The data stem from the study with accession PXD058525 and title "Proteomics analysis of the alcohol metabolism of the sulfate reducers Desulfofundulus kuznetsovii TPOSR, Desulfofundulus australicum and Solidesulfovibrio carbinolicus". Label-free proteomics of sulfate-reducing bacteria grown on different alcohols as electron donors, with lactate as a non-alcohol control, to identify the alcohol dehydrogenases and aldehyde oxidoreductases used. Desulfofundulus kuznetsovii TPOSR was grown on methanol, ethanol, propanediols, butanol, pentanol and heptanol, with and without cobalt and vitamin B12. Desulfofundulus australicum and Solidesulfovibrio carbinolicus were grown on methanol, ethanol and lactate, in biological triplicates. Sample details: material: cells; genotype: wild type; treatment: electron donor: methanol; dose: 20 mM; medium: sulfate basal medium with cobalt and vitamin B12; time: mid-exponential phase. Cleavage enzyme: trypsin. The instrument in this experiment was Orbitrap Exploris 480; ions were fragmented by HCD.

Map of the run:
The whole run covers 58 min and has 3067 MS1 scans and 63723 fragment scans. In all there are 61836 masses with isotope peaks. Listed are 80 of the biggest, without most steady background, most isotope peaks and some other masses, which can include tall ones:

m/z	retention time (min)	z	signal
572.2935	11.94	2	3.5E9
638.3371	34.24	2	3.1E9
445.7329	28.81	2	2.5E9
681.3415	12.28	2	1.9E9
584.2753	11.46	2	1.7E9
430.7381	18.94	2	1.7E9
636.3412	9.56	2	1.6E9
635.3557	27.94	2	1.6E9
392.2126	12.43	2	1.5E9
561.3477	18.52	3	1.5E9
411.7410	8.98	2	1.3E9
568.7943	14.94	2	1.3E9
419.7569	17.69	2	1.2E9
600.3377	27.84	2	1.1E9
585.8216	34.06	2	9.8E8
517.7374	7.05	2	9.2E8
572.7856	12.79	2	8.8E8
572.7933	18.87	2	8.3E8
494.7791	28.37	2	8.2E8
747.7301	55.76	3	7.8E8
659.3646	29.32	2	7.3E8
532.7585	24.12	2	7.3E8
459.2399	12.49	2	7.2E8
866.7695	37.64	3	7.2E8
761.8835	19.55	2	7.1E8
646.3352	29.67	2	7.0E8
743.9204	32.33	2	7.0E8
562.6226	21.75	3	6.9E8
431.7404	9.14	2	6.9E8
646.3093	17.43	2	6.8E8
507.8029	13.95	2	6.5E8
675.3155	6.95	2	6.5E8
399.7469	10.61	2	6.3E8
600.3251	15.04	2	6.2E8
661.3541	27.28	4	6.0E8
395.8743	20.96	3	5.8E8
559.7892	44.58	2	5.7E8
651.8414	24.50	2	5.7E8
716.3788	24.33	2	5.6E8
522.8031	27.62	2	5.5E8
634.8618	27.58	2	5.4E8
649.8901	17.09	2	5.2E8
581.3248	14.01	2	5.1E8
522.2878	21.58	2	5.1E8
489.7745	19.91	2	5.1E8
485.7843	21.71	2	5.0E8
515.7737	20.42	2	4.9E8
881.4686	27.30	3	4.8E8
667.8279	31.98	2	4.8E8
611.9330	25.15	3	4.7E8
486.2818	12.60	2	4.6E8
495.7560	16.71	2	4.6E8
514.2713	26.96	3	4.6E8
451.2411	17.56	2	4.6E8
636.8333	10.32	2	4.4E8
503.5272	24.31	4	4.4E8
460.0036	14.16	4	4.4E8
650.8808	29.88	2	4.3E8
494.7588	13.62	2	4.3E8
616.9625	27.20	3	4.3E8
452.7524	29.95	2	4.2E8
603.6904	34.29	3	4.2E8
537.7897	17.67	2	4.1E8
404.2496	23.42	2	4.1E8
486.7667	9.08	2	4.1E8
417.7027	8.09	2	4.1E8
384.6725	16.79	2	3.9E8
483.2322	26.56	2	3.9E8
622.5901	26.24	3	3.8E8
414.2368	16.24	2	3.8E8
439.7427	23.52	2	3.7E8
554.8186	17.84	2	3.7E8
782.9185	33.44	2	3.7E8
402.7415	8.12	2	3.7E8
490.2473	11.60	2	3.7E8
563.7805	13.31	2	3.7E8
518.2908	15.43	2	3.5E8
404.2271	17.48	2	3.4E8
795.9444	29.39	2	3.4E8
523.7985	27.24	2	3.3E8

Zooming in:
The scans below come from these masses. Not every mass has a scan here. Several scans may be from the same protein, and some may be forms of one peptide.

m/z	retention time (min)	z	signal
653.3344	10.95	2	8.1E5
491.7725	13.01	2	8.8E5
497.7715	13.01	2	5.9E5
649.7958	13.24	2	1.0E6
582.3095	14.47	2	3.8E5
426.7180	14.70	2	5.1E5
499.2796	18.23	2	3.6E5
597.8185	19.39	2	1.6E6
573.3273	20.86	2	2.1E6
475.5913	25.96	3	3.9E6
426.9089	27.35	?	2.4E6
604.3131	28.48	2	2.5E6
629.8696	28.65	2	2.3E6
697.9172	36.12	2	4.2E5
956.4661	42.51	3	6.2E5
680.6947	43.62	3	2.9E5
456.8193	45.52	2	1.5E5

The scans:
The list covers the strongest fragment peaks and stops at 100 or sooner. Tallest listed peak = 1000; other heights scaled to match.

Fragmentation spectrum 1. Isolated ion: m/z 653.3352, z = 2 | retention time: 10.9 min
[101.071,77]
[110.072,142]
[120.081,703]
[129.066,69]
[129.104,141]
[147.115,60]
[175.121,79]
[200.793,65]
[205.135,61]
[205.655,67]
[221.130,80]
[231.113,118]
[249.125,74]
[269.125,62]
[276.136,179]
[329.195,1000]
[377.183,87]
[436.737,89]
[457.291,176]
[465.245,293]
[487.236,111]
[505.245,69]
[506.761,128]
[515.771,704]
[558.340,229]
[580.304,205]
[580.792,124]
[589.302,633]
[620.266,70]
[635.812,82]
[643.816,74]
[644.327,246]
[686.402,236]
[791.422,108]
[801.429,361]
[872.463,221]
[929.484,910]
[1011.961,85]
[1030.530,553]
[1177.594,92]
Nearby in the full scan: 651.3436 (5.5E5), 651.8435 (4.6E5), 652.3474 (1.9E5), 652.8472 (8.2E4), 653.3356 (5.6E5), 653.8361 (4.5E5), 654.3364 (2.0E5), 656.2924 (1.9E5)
Explained peaks:
  175.121 y1 +R
  329.195 y3 +PG
  457.291 y4 +K
  558.340 y5 +T
  686.402 y6 +Q
  801.429 y7 +D
  872.463 y8 +A
  436.737 y8^2+
  929.484 y9 +G
  465.245 y9^2+
  1030.530 y10 +T
  515.771 y10^2+
  1177.594 y11 +F
  589.302 y11^2+
  129.066 b2 +GA
  276.136 b3 +F
  377.183 b4 +T
  505.245 b6 +GA
  620.266 b7 +D
  506.761 y10-H2O^2+
  580.304 y11-H2O^2+
  580.792 y11-NH3^2+
  487.236 b6-H2O
  101.071 a2
  644.327 precursor-H2O^2+
  221.130 internal FT-CO
  231.113 internal FT-H2O
  249.125 internal FT
  120.081 immonium F
Match: GAFTGADQTKPGR
Estimated probability: 99%
Protein: Sigma-54-dependent Fis family transcriptional regulator (C3Y92_12255, A0A4P6HLD4, Solidesulfovibrio carbinolicus)

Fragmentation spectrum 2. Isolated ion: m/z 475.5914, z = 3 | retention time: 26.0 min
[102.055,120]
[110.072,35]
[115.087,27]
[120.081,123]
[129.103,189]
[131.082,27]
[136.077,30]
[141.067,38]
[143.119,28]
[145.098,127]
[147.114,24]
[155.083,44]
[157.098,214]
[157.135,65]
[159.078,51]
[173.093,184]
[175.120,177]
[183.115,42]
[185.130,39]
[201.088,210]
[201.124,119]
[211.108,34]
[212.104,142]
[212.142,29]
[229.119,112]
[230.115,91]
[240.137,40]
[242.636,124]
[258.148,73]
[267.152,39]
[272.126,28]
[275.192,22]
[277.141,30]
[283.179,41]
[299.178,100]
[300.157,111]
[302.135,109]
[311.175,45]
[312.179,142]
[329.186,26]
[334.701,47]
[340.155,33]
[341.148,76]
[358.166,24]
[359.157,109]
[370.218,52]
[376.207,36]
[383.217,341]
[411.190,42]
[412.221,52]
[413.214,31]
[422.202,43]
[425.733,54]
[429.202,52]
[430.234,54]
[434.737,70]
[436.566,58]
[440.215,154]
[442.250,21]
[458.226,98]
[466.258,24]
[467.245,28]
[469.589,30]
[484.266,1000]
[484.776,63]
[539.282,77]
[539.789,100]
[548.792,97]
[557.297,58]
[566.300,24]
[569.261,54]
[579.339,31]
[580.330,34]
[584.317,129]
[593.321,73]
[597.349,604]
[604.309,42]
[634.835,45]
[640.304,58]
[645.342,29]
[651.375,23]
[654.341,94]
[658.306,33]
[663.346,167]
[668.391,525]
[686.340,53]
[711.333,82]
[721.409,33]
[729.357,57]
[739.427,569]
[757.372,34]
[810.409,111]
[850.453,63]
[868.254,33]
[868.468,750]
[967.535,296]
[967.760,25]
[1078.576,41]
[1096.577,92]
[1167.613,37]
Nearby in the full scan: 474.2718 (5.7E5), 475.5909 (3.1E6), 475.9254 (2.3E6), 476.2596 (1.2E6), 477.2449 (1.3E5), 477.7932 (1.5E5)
Explained peaks:
  175.120 y1 +R
  312.179 y2 +H
  383.217 y3 +A
  484.266 y4 +T
  242.636 y4^2+
  597.349 y5 +L
  299.178 y5^2+
  668.391 y6 +A
  334.701 y6^2+
  739.427 y7 +A
  370.218 y7^2+
  868.468 y8 +E
  434.737 y8^2+
  967.535 y9 +V
  1096.577 y10 +E
  548.792 y10^2+
  1167.613 y11 +A
  584.317 y11^2+
  634.835 y12^2+ +T
  663.346 y13^2+ +G
  157.098 b2 +VG
  258.148 b3 +T
  329.186 b4 +A
  458.226 b5 +E
  557.297 b6 +V
  686.340 b7 +E
  757.372 b8 +A
  466.258 y4-H2O
  467.245 y4-NH3
  579.339 y5-H2O
  580.330 y5-NH3
  721.409 y7-H2O
  850.453 y8-H2O
  425.733 y8-H2O^2+
  1078.576 y10-H2O
  539.789 y10-H2O^2+
  654.341 y13-H2O^2+
  240.137 b3-H2O
  311.175 b4-H2O
  440.215 b5-H2O
  539.282 b6-H2O
  810.409 b9-H2O
  129.103 a2
  430.234 a5
  469.589 precursor-H2O^3+
  131.082 internal GT-CO
  141.067 internal GT-H2O
  145.098 internal TA-CO
  155.083 internal TA-H2O
  157.135 internal AL-CO
  159.078 internal GT
  173.093 internal TA
  185.130 internal AL
  201.088 internal AE
  201.124 internal EV-CO
  211.108 internal EV-H2O
  212.104 internal GTA-H2O
  229.119 internal EV
  230.115 internal GTA
  272.126 internal EAA
  300.157 internal AEV
  302.135 internal TAE
  359.157 internal GTAE
  429.202 internal AEVE
  102.055 immonium E
  110.072 immonium H
Match: VGTAEVEAALTAHR
Estimated probability: 99%
Protein: Acetate--CoA ligase (acs, A0A4P6HQ74, Solidesulfovibrio carbinolicus)

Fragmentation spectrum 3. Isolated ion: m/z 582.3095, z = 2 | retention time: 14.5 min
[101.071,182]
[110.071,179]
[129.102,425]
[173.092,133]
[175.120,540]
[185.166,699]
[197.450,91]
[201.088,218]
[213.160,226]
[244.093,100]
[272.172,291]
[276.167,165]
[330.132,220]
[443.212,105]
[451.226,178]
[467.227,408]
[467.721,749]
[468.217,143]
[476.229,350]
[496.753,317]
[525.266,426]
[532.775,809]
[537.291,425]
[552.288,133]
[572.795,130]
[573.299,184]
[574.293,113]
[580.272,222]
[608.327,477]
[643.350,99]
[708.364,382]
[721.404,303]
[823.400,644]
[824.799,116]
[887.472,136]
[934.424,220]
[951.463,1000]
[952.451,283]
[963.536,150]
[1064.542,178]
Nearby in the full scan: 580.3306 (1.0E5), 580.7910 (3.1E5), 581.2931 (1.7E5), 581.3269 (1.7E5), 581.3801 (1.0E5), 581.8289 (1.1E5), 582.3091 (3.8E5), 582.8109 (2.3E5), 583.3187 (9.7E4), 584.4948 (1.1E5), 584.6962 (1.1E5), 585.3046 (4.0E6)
Explained peaks:
  175.120 y1 +R
  451.226 y3 +FE
  580.272 y4 +E
  708.364 y5 +K
  823.400 y6 +D
  951.463 y7 +Q
  476.229 y7^2+
  1064.542 y8 +L
  532.775 y8^2+
  213.160 b2 +VL
  934.424 y7-NH3
  467.227 y7-H2O^2+
  467.721 y7-NH3^2+
  185.166 a2
  573.299 precursor-H2O^2+
  244.093 internal QD
  101.071 immonium Q
Match: VLQDKEFER
Estimated probability: 99%
Protein: Sigma-54-dependent Fis family transcriptional regulator (C3Y92_12255, A0A4P6HLD4, Solidesulfovibrio carbinolicus)
Further peaks fit a co-eluting peptide: AEELLAPHGAR/2 at m/z 582.31, with b2 201.088, b3 330.132, b4 443.212, y5 537.291, y6 608.327, y9 963.536

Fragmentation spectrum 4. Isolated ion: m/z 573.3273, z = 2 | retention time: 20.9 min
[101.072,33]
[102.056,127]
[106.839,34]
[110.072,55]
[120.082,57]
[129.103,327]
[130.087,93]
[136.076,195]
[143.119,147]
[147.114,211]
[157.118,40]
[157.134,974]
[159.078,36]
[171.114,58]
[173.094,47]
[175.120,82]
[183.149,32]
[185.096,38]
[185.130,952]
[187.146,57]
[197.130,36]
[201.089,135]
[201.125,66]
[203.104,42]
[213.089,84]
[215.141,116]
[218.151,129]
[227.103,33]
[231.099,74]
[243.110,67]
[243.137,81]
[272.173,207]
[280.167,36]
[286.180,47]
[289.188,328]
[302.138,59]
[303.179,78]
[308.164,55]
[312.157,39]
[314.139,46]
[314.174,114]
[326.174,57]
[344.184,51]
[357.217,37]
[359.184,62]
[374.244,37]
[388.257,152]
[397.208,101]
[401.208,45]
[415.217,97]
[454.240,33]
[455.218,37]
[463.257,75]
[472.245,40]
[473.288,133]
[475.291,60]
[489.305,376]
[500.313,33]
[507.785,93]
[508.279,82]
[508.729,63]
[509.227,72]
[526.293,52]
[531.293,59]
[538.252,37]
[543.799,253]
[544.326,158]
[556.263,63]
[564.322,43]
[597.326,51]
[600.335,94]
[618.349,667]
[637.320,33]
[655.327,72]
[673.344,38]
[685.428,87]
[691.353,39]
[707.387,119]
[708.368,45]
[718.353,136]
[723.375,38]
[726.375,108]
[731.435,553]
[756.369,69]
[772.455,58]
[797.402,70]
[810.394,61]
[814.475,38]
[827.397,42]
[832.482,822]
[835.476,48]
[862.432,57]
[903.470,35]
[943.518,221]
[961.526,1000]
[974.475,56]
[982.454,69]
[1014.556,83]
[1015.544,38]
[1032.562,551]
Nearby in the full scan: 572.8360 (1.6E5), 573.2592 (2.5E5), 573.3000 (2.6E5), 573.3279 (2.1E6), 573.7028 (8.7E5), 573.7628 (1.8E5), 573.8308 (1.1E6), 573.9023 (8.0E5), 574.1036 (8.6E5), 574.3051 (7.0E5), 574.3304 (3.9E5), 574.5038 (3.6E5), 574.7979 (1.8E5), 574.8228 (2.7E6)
Explained peaks:
  147.114 y1 +K
  218.151 y2 +A
  289.188 y3 +A
  388.257 y4 +V
  489.305 y5 +T
  618.349 y6 +E
  731.435 y7 +L
  832.482 y8 +T
  961.526 y9 +E
  1032.562 y10 +A
  185.130 b2 +LA
  314.174 b3 +E
  415.217 b4 +T
  129.103 y1-H2O
  130.087 y1-NH3
  201.125 y2-NH3
  600.335 y6-H2O
  357.217 y7-H2O^2+
  814.475 y8-H2O
  943.518 y9-H2O
  1014.556 y10-H2O
  1015.544 y10-NH3
  507.785 y10-H2O^2+
  397.208 b4-H2O
  157.134 a2
  286.180 a3
  564.322 precursor-H2O^2+
  143.119 internal VA-CO
  171.114 internal VA
  173.094 internal AE-CO
  187.146 internal TL-CO
  197.130 internal TL-H2O
  201.089 internal AE
  203.104 internal ET-CO
  213.089 internal ET-H2O
  215.141 internal TL
  231.099 internal ET
  243.137 internal LE
  302.138 internal AET
  326.174 internal ETL-H2O
  344.184 internal ETL
  401.208 internal ETVA
  102.056 immonium E
Match: LAETLETVAAK
Estimated probability: 99%
Protein: Response regulator (C3Y92_13120, A0A4P6HM63, Solidesulfovibrio carbinolicus)

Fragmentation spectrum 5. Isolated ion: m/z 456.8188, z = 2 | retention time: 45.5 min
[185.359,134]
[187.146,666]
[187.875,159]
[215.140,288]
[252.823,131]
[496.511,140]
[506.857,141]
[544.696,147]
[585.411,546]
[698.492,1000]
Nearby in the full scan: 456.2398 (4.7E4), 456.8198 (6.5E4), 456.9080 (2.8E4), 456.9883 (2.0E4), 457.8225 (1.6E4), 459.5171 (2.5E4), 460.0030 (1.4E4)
Explained peaks:
  585.411 y5
  698.492 y6 +L
  215.140 b2 +TL
  187.146 a2
Match: TLLALLLR
Estimated probability: 90%
Protein: RecC C-terminal domain-containing protein (C3Y92_08560, A0A4P6HJJ4, Solidesulfovibrio carbinolicus)

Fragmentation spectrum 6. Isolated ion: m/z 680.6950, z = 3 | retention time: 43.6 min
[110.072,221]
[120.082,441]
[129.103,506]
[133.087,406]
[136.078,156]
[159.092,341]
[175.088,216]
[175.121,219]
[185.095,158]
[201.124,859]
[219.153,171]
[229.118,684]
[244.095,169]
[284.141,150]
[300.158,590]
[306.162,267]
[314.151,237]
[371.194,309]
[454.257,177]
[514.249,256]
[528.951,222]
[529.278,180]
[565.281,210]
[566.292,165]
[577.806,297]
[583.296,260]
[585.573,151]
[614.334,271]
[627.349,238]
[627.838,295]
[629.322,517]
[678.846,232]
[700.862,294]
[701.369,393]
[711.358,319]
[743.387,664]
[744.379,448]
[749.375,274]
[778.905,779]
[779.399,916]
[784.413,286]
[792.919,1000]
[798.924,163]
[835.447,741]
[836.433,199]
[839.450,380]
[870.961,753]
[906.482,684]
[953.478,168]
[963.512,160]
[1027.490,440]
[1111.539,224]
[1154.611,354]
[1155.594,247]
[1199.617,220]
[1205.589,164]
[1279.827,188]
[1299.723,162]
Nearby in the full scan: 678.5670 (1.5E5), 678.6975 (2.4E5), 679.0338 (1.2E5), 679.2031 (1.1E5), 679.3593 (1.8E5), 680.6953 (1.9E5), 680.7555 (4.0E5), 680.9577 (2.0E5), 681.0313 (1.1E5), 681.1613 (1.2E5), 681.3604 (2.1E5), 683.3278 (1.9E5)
Explained peaks:
  175.121 y1 +R
  614.334 y4 +LYY
  629.322 y10^2+
  678.846 y11^2+ +V
  743.387 y12^2+ +E
  778.905 y13^2+ +A
  835.447 y14^2+ +L
  870.961 y15^2+ +A
  906.482 y16^2+ +A
  229.118 b2 +DL
  300.158 b3 +A
  371.194 b4 +A
  711.358 y5-H2O
  201.124 a2
  120.082 immonium F
  136.078 immonium Y
Match: DLAALAEVGAFRPDLYYR
Estimated probability: 99%
Protein: Sigma-54-dependent Fis family transcriptional regulator (C3Y92_12255, A0A4P6HLD4, Solidesulfovibrio carbinolicus)

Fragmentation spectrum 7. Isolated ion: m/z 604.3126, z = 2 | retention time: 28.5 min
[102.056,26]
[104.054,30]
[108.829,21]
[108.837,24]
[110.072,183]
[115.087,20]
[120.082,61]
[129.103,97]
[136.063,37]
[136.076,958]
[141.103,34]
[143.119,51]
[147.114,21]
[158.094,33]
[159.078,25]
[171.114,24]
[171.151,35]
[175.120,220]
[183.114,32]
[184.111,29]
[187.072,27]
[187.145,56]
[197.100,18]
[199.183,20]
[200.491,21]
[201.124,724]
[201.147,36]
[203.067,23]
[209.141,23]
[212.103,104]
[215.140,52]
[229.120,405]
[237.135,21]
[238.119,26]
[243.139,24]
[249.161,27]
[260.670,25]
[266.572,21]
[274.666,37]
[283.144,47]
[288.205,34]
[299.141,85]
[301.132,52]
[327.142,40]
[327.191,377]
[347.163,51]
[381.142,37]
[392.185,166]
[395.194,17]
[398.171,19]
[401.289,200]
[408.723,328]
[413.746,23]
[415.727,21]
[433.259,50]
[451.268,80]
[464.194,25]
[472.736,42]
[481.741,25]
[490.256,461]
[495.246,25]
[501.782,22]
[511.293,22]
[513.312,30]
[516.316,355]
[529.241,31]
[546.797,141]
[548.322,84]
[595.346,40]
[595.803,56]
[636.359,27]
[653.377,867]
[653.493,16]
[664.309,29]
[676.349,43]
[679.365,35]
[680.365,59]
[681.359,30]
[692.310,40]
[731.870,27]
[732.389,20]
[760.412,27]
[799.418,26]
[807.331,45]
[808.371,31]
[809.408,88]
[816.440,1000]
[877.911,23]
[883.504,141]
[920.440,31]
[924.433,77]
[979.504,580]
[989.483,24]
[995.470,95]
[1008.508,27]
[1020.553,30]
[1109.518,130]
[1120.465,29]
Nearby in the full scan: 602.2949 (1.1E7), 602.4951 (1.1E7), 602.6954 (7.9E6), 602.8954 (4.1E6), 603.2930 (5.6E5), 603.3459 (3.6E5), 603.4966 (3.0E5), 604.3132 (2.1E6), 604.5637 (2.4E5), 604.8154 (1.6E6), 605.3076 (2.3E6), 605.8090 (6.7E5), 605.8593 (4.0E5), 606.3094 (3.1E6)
Explained peaks:
  175.120 y1 +R
  288.205 y2 +L
  401.289 y3 +L
  516.316 y4 +D
  653.377 y5 +H
  327.191 y5^2+
  816.440 y6 +Y
  408.723 y6^2+
  979.504 y7 +Y
  490.256 y7^2+
  546.797 y8^2+ +L
  229.120 b2 +DL
  392.185 b3 +Y
  692.310 b5 +YH
  807.331 b6 +D
  158.094 y1-NH3
  799.418 y6-NH3
  481.741 y7-NH3^2+
  201.124 a2
  664.309 a5
  595.803 precursor-NH3^2+
  301.132 internal YH
  464.194 internal YYH
  529.241 internal YHDL
  110.072 immonium H
  136.076 immonium Y
Match: DLYYHDLLR
Estimated probability: 99%
Protein: Acetate--CoA ligase (acs, A0A4P6HQ74, Solidesulfovibrio carbinolicus)

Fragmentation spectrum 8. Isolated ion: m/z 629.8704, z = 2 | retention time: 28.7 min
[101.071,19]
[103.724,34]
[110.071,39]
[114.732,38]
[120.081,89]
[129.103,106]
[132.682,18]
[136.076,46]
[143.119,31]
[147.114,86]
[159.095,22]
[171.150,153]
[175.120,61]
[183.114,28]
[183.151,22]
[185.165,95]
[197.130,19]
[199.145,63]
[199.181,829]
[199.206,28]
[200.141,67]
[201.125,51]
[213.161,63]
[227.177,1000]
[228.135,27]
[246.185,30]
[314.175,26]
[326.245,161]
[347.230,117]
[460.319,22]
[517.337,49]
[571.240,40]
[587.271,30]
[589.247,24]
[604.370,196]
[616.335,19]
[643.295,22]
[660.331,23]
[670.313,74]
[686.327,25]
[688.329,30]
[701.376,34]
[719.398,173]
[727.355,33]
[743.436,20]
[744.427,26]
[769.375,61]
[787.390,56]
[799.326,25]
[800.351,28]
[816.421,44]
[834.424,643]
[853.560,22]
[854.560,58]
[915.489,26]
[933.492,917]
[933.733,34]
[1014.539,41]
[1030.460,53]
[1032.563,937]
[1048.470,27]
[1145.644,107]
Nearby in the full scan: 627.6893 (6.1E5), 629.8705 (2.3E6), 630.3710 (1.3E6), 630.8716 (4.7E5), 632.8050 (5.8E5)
Explained peaks:
  147.114 y1 +K
  246.185 y2 +V
  347.230 y3 +T
  460.319 y4 +L
  517.337 y5 +G
  604.370 y6 +S
  719.398 y7 +D
  834.424 y8 +D
  933.492 y9 +V
  1032.563 y10 +V
  1145.644 y11 +L
  227.177 b2 +IL
  326.245 b3 +V
  129.103 y1-H2O
  816.421 y8-H2O
  915.489 y9-H2O
  1014.539 y10-H2O
  199.181 a2
  171.150 internal VV-CO
  183.114 internal TV-H2O
  185.165 internal LV-CO
  199.145 internal VV
  201.125 internal TV
  213.161 internal LV
  314.175 internal VVD
Match: ILVVDDSGLTVK
Estimated probability: 99%
Protein: Response regulator (C3Y92_13120, A0A4P6HM63, Solidesulfovibrio carbinolicus)

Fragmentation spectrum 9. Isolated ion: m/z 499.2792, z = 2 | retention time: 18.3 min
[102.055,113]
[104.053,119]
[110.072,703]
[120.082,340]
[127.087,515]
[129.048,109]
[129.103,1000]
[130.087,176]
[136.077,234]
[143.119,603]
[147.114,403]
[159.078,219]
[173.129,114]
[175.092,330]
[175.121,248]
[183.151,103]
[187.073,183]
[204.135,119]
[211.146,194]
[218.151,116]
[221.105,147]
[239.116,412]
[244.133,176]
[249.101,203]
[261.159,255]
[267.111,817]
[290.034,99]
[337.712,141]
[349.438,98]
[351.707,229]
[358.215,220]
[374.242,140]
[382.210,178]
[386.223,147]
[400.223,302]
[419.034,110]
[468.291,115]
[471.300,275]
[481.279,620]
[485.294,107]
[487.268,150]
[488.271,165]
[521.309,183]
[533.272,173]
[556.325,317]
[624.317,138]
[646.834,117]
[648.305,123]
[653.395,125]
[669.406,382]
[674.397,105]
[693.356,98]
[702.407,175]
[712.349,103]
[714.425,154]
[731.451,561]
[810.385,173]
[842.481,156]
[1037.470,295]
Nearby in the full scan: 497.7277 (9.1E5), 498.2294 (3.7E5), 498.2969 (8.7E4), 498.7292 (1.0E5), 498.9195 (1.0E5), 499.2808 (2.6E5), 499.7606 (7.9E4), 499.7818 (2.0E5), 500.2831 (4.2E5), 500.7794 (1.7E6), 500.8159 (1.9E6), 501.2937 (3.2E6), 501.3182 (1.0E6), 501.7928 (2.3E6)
Explained peaks:
  147.114 y1 +K
  261.159 y2 +N
  374.242 y3 +L
  521.309 y4 +F
  731.451 y6 +PL
  267.111 b2 +HE
  624.317 b5 +PLF
  129.103 y1-H2O
  130.087 y1-NH3
  244.133 y2-NH3
  714.425 y6-NH3
  842.481 y7-H2O
  249.101 b2-H2O
  239.116 a2
  358.215 internal PLF
  471.300 internal PLFL
  102.055 immonium E
  110.072 immonium H
  120.082 immonium F
Match: HEPLFLNK
Estimated probability: 99%
Protein: Sigma-54-dependent Fis family transcriptional regulator (C3Y92_12255, A0A4P6HLD4, Solidesulfovibrio carbinolicus)

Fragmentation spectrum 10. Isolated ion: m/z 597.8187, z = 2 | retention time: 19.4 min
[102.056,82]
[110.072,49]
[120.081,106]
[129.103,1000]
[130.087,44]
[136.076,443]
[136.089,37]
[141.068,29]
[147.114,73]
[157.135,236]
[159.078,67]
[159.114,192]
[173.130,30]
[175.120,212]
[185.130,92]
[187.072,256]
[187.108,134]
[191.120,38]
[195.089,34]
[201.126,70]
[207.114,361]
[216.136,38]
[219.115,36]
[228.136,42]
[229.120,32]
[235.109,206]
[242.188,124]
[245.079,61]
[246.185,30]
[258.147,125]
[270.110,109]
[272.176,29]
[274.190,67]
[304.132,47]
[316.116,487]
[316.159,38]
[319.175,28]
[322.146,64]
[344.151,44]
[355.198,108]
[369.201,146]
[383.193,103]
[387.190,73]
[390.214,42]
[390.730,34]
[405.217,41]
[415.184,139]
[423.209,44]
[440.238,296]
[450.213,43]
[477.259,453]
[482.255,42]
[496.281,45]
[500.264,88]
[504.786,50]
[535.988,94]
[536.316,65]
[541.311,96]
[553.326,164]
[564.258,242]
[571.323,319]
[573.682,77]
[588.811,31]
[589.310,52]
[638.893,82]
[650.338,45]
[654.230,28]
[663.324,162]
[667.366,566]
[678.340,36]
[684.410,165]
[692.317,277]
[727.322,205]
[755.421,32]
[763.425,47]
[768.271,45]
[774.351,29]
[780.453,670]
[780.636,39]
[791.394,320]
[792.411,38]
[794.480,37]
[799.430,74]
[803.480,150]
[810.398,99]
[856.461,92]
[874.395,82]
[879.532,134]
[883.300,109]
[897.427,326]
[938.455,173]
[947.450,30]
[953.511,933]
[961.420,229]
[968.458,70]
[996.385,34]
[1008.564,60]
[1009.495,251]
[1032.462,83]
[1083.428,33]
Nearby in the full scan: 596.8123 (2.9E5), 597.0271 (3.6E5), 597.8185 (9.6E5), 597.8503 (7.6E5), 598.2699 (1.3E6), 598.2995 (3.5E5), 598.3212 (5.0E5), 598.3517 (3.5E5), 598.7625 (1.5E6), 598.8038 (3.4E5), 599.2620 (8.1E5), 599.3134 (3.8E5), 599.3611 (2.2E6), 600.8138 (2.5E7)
Explained peaks:
  175.120 y1 +R
  369.201 y3 +GH
  440.238 y4 +A
  553.326 y5 +I
  667.366 y6 +N
  780.453 y7 +L
  390.730 y7^2+
  1008.564 y9 +EV
  504.786 y9^2+
  187.072 b2 +AD
  316.116 b3 +E
  415.184 b4 +V
  423.209 y4-NH3
  650.338 y6-NH3
  763.425 y7-NH3
  159.078 a2
  387.190 a4
  588.811 precursor-H2O^2+
  589.310 precursor-NH3^2+
  102.056 immonium E
  110.072 immonium H
Match: ADEVLNIAGHR
Estimated probability: 99%
Protein: Acetate--CoA ligase (acs, A0A4P6HQ74, Solidesulfovibrio carbinolicus)

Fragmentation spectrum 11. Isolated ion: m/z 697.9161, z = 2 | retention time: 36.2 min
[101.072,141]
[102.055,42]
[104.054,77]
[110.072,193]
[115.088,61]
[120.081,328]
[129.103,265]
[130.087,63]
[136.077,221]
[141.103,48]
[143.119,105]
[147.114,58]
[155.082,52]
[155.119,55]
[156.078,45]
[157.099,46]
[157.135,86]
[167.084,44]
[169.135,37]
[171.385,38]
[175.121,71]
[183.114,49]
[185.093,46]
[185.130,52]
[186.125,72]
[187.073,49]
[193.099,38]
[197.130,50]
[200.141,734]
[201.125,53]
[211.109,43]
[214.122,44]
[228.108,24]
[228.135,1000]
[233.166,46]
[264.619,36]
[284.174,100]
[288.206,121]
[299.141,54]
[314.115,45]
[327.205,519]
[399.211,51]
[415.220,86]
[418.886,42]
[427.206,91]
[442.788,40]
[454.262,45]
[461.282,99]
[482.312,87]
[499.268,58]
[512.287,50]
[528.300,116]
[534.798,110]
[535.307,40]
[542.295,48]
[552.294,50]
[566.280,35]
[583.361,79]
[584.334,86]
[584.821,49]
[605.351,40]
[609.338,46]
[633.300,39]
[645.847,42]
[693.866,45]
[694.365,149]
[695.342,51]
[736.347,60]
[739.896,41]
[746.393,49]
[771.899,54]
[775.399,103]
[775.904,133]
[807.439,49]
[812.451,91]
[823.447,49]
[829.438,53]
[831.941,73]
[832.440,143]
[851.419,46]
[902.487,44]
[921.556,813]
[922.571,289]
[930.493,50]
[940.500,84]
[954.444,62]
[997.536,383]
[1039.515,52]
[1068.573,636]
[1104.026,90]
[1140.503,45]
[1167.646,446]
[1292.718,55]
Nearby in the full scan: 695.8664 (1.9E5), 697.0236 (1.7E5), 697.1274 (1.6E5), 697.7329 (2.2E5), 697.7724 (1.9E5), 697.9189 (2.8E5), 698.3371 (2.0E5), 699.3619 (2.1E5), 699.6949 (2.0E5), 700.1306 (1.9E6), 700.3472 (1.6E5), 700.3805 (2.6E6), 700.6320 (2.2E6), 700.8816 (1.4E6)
Explained peaks:
  175.121 y1 +R
  288.206 y2 +L
  482.312 y4 +PP
  583.361 y5 +T
  921.556 y8 +PLQ
  461.282 y8^2+
  228.135 b2 +LN
  327.205 b3 +V
  211.109 b2-NH3
  200.141 a2
  101.072 immonium Q
  120.081 immonium F
Match: LNVFPLQTPPLR
Estimated probability: 99%
Protein: Sigma-54-dependent Fis family transcriptional regulator (C3Y92_12255, A0A4P6HLD4, Solidesulfovibrio carbinolicus)

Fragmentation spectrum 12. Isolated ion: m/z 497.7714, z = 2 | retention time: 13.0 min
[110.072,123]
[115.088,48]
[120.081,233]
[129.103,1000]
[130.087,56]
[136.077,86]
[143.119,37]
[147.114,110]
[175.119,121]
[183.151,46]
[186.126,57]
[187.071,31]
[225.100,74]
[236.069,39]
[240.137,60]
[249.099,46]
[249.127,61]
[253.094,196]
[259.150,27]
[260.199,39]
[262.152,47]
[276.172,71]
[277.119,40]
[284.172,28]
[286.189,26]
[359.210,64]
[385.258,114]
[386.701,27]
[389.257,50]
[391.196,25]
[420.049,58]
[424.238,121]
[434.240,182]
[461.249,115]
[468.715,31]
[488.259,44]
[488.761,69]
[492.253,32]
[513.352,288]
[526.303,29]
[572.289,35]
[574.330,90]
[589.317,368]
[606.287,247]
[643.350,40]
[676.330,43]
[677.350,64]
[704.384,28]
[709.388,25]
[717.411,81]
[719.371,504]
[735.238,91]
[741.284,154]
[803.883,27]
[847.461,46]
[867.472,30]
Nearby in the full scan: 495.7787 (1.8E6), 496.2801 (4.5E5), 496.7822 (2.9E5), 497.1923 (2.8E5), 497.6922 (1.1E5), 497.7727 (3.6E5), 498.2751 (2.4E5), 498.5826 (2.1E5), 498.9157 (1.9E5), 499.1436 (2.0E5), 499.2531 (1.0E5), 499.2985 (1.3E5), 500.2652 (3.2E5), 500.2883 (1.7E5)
Explained peaks:
  175.119 y1 +R
  262.152 y2 +S
  391.196 y3 +E
  606.287 y5 +SQ
  719.371 y6 +L
  847.461 y7 +K
  424.238 y7^2+
  276.172 b2 +FK
  389.257 b3 +L
  120.081 immonium F
Match: FKLSQESR
Estimated probability: 90%
Protein: Sigma-54-dependent Fis family transcriptional regulator (C3Y92_12255, A0A4P6HLD4, Solidesulfovibrio carbinolicus)

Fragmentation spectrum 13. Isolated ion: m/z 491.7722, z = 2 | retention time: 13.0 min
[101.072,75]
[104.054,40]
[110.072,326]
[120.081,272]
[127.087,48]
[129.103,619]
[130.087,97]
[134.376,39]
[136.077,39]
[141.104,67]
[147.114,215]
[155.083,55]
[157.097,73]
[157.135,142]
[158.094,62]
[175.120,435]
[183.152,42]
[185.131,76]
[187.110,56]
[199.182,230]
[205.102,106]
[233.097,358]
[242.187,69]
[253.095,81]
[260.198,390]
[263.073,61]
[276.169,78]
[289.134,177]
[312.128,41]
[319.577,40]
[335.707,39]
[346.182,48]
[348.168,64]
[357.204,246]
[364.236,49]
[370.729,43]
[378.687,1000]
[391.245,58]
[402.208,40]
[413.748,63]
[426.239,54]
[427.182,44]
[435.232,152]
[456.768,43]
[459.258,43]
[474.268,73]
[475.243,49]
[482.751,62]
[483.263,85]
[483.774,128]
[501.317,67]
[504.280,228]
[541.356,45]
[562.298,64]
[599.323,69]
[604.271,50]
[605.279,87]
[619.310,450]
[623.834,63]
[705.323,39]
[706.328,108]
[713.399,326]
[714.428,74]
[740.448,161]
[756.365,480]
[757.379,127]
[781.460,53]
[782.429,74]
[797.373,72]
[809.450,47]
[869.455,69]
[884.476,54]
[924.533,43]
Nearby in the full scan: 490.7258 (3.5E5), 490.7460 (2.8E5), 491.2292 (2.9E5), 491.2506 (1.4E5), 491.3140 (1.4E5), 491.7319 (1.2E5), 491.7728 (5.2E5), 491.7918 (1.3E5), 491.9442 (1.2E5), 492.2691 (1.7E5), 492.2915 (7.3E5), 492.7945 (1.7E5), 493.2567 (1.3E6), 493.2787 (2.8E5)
Explained peaks:
  175.120 y1 +R
  504.280 y4 +LSE
  619.310 y5 +D
  756.365 y6 +H
  378.687 y6^2+
  869.455 y7 +I
  435.232 y7^2+
  364.236 b3 +IIH
  158.094 y1-NH3
  199.182 a2
  483.263 precursor-NH3^2+
  110.072 immonium H
Match: IIHDLSER
Estimated probability: 80%
Protein: Sigma-54-dependent Fis family transcriptional regulator (C3Y92_12255, A0A4P6HLD4, Solidesulfovibrio carbinolicus), if the peptide is right

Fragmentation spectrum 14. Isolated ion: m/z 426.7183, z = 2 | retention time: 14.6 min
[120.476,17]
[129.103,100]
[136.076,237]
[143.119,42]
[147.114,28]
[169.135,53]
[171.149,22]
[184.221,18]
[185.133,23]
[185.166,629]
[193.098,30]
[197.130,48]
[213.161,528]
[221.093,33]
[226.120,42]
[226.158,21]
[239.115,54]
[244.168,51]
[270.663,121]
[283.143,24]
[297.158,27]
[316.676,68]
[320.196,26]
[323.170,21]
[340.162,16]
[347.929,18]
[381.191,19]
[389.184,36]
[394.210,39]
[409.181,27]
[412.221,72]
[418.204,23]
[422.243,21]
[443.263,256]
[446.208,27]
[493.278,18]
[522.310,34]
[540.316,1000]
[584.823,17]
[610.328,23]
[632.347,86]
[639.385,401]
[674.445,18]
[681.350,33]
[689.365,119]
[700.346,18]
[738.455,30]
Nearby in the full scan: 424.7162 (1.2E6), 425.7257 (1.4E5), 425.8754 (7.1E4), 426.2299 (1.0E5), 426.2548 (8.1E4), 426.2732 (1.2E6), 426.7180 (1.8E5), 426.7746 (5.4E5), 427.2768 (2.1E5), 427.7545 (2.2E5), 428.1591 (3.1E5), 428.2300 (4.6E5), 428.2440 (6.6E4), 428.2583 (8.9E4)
Explained peaks:
  147.114 y1 +K
  244.168 y2 +P
  632.347 y5 +PQY
  316.676 y5^2+
  689.365 y6 +G
  221.093 b2 +YG
  446.208 b4 +PQ
  129.103 y1-H2O
  226.158 y2-H2O
  193.098 a2
  418.204 precursor-NH3^2+
  136.076 immonium Y
Match: YGPQYPK
Estimated probability: 95%
Protein: Acetate--CoA ligase (acs, A0A4P6HQ74, Solidesulfovibrio carbinolicus)
Further peaks fit a co-eluting peptide: LVVPPQAK/2 at m/z 426.27, with b2 213.161, y4 443.263, y5 540.316, y6 639.385, y7 738.455

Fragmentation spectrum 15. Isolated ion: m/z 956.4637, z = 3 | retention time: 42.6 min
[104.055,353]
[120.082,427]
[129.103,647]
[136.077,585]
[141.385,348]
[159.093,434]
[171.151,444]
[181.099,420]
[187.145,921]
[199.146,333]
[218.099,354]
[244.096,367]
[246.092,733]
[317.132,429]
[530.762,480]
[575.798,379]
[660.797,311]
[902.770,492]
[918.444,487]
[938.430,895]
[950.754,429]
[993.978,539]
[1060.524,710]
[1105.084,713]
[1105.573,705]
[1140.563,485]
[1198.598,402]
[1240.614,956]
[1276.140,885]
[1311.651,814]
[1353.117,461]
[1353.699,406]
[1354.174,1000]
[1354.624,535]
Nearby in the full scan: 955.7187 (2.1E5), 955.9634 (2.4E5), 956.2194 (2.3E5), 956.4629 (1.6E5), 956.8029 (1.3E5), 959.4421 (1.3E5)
Explained peaks: no assignments
Match: no confident match

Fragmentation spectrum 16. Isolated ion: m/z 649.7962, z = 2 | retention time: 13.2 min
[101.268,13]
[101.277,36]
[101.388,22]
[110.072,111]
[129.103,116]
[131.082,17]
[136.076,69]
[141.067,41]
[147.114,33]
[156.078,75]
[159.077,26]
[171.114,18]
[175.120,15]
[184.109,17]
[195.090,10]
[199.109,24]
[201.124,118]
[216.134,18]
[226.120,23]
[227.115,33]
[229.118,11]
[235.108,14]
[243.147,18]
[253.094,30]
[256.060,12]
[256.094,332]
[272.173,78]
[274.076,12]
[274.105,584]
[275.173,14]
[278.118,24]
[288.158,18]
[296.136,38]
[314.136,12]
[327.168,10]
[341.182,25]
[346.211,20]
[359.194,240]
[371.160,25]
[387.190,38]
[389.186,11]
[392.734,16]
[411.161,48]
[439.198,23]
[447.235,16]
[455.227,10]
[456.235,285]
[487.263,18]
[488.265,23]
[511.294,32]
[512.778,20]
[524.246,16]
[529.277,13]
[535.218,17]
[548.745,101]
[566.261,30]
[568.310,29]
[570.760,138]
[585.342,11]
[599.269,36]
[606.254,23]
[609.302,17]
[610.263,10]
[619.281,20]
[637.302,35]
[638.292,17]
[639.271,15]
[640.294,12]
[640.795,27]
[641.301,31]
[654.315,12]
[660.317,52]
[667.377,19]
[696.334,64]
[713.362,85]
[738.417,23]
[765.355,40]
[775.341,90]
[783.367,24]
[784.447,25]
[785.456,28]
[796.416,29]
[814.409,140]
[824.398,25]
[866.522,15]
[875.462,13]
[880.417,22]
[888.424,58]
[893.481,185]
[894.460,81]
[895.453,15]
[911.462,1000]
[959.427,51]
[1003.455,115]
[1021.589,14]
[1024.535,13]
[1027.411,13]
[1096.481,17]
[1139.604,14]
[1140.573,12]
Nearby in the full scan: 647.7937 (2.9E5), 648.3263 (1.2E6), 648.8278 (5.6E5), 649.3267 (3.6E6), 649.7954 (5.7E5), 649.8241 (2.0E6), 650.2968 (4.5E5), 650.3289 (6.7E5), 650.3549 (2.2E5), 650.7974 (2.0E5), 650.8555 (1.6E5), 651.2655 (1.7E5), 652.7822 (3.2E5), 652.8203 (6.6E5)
Explained peaks:
  175.120 y1 +R
  272.173 y2 +P
  529.277 y4 +QE
  660.317 y5 +M
  775.341 y6 +D
  888.424 y7 +I
  1003.455 y8 +D
  570.760 y9^2+ +H
  599.269 y10^2+ +G
  159.077 b2 +TG
  296.136 b3 +H
  411.161 b4 +D
  524.246 b5 +I
  639.271 b6 +D
  1027.411 b9 +MQE
  141.067 b2-H2O
  131.082 a2
  640.795 precursor-H2O^2+
  110.072 immonium H
  641.301 precursor-H2O^2+ iso1
Match: TGHDIDMQEPR
Estimated probability: 99%
Protein: Acetate--CoA ligase (acs, A0A4P6HQ74, Solidesulfovibrio carbinolicus)

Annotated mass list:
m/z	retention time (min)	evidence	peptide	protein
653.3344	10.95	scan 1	GAFTGADQTKPGR	Sigma-54-dependent Fis family transcriptional regulator (A0A4P6HLD4)
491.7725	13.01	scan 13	IIHDLSER (uncertain)	Sigma-54-dependent Fis family transcriptional regulator (A0A4P6HLD4), if the peptide is right
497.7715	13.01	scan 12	FKLSQESR	Sigma-54-dependent Fis family transcriptional regulator (A0A4P6HLD4)
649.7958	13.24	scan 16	TGHDIDMQEPR	acs
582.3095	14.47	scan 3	VLQDKEFER	Sigma-54-dependent Fis family transcriptional regulator (A0A4P6HLD4)
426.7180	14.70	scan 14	YGPQYPK	acs
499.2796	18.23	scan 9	HEPLFLNK	Sigma-54-dependent Fis family transcriptional regulator (A0A4P6HLD4)
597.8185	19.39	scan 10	ADEVLNIAGHR	acs
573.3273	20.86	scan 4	LAETLETVAAK	Response regulator (A0A4P6HM63)
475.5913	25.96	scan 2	VGTAEVEAALTAHR	acs
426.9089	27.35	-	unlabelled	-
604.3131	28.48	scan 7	DLYYHDLLR	acs
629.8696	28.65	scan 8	ILVVDDSGLTVK	Response regulator (A0A4P6HM63)
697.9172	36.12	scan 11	LNVFPLQTPPLR	Sigma-54-dependent Fis family transcriptional regulator (A0A4P6HLD4)
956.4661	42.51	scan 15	unlabelled	-
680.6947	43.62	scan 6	DLAALAEVGAFRPDLYYR	Sigma-54-dependent Fis family transcriptional regulator (A0A4P6HLD4)
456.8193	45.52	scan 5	TLLALLLR	RecC C-terminal domain-containing protein (A0A4P6HJJ4)

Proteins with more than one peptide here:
- Scans 1, 3, 6, 9, 11 and 12: 6 peptides of Sigma-54-dependent Fis family transcriptional regulator (C3Y92_12255, A0A4P6HLD4, Solidesulfovibrio carbinolicus). These scans cover residues 100-107, 187-194, 273-285, 313-321 and 341-370 of its 519 residues. Scan 13 may belong here too.
- Scans 2, 7, 10, 14 and 16: 5 peptides of Acetate--CoA ligase (acs, A0A4P6HQ74, Solidesulfovibrio carbinolicus). These scans cover residues 231-250, 375-381 and 523-547 of its 635 residues.
- Scans 4 and 8: 2 peptides of Response regulator (C3Y92_13120, A0A4P6HM63, Solidesulfovibrio carbinolicus). These scans cover residues 6-17 and 112-122 of its 124 residues.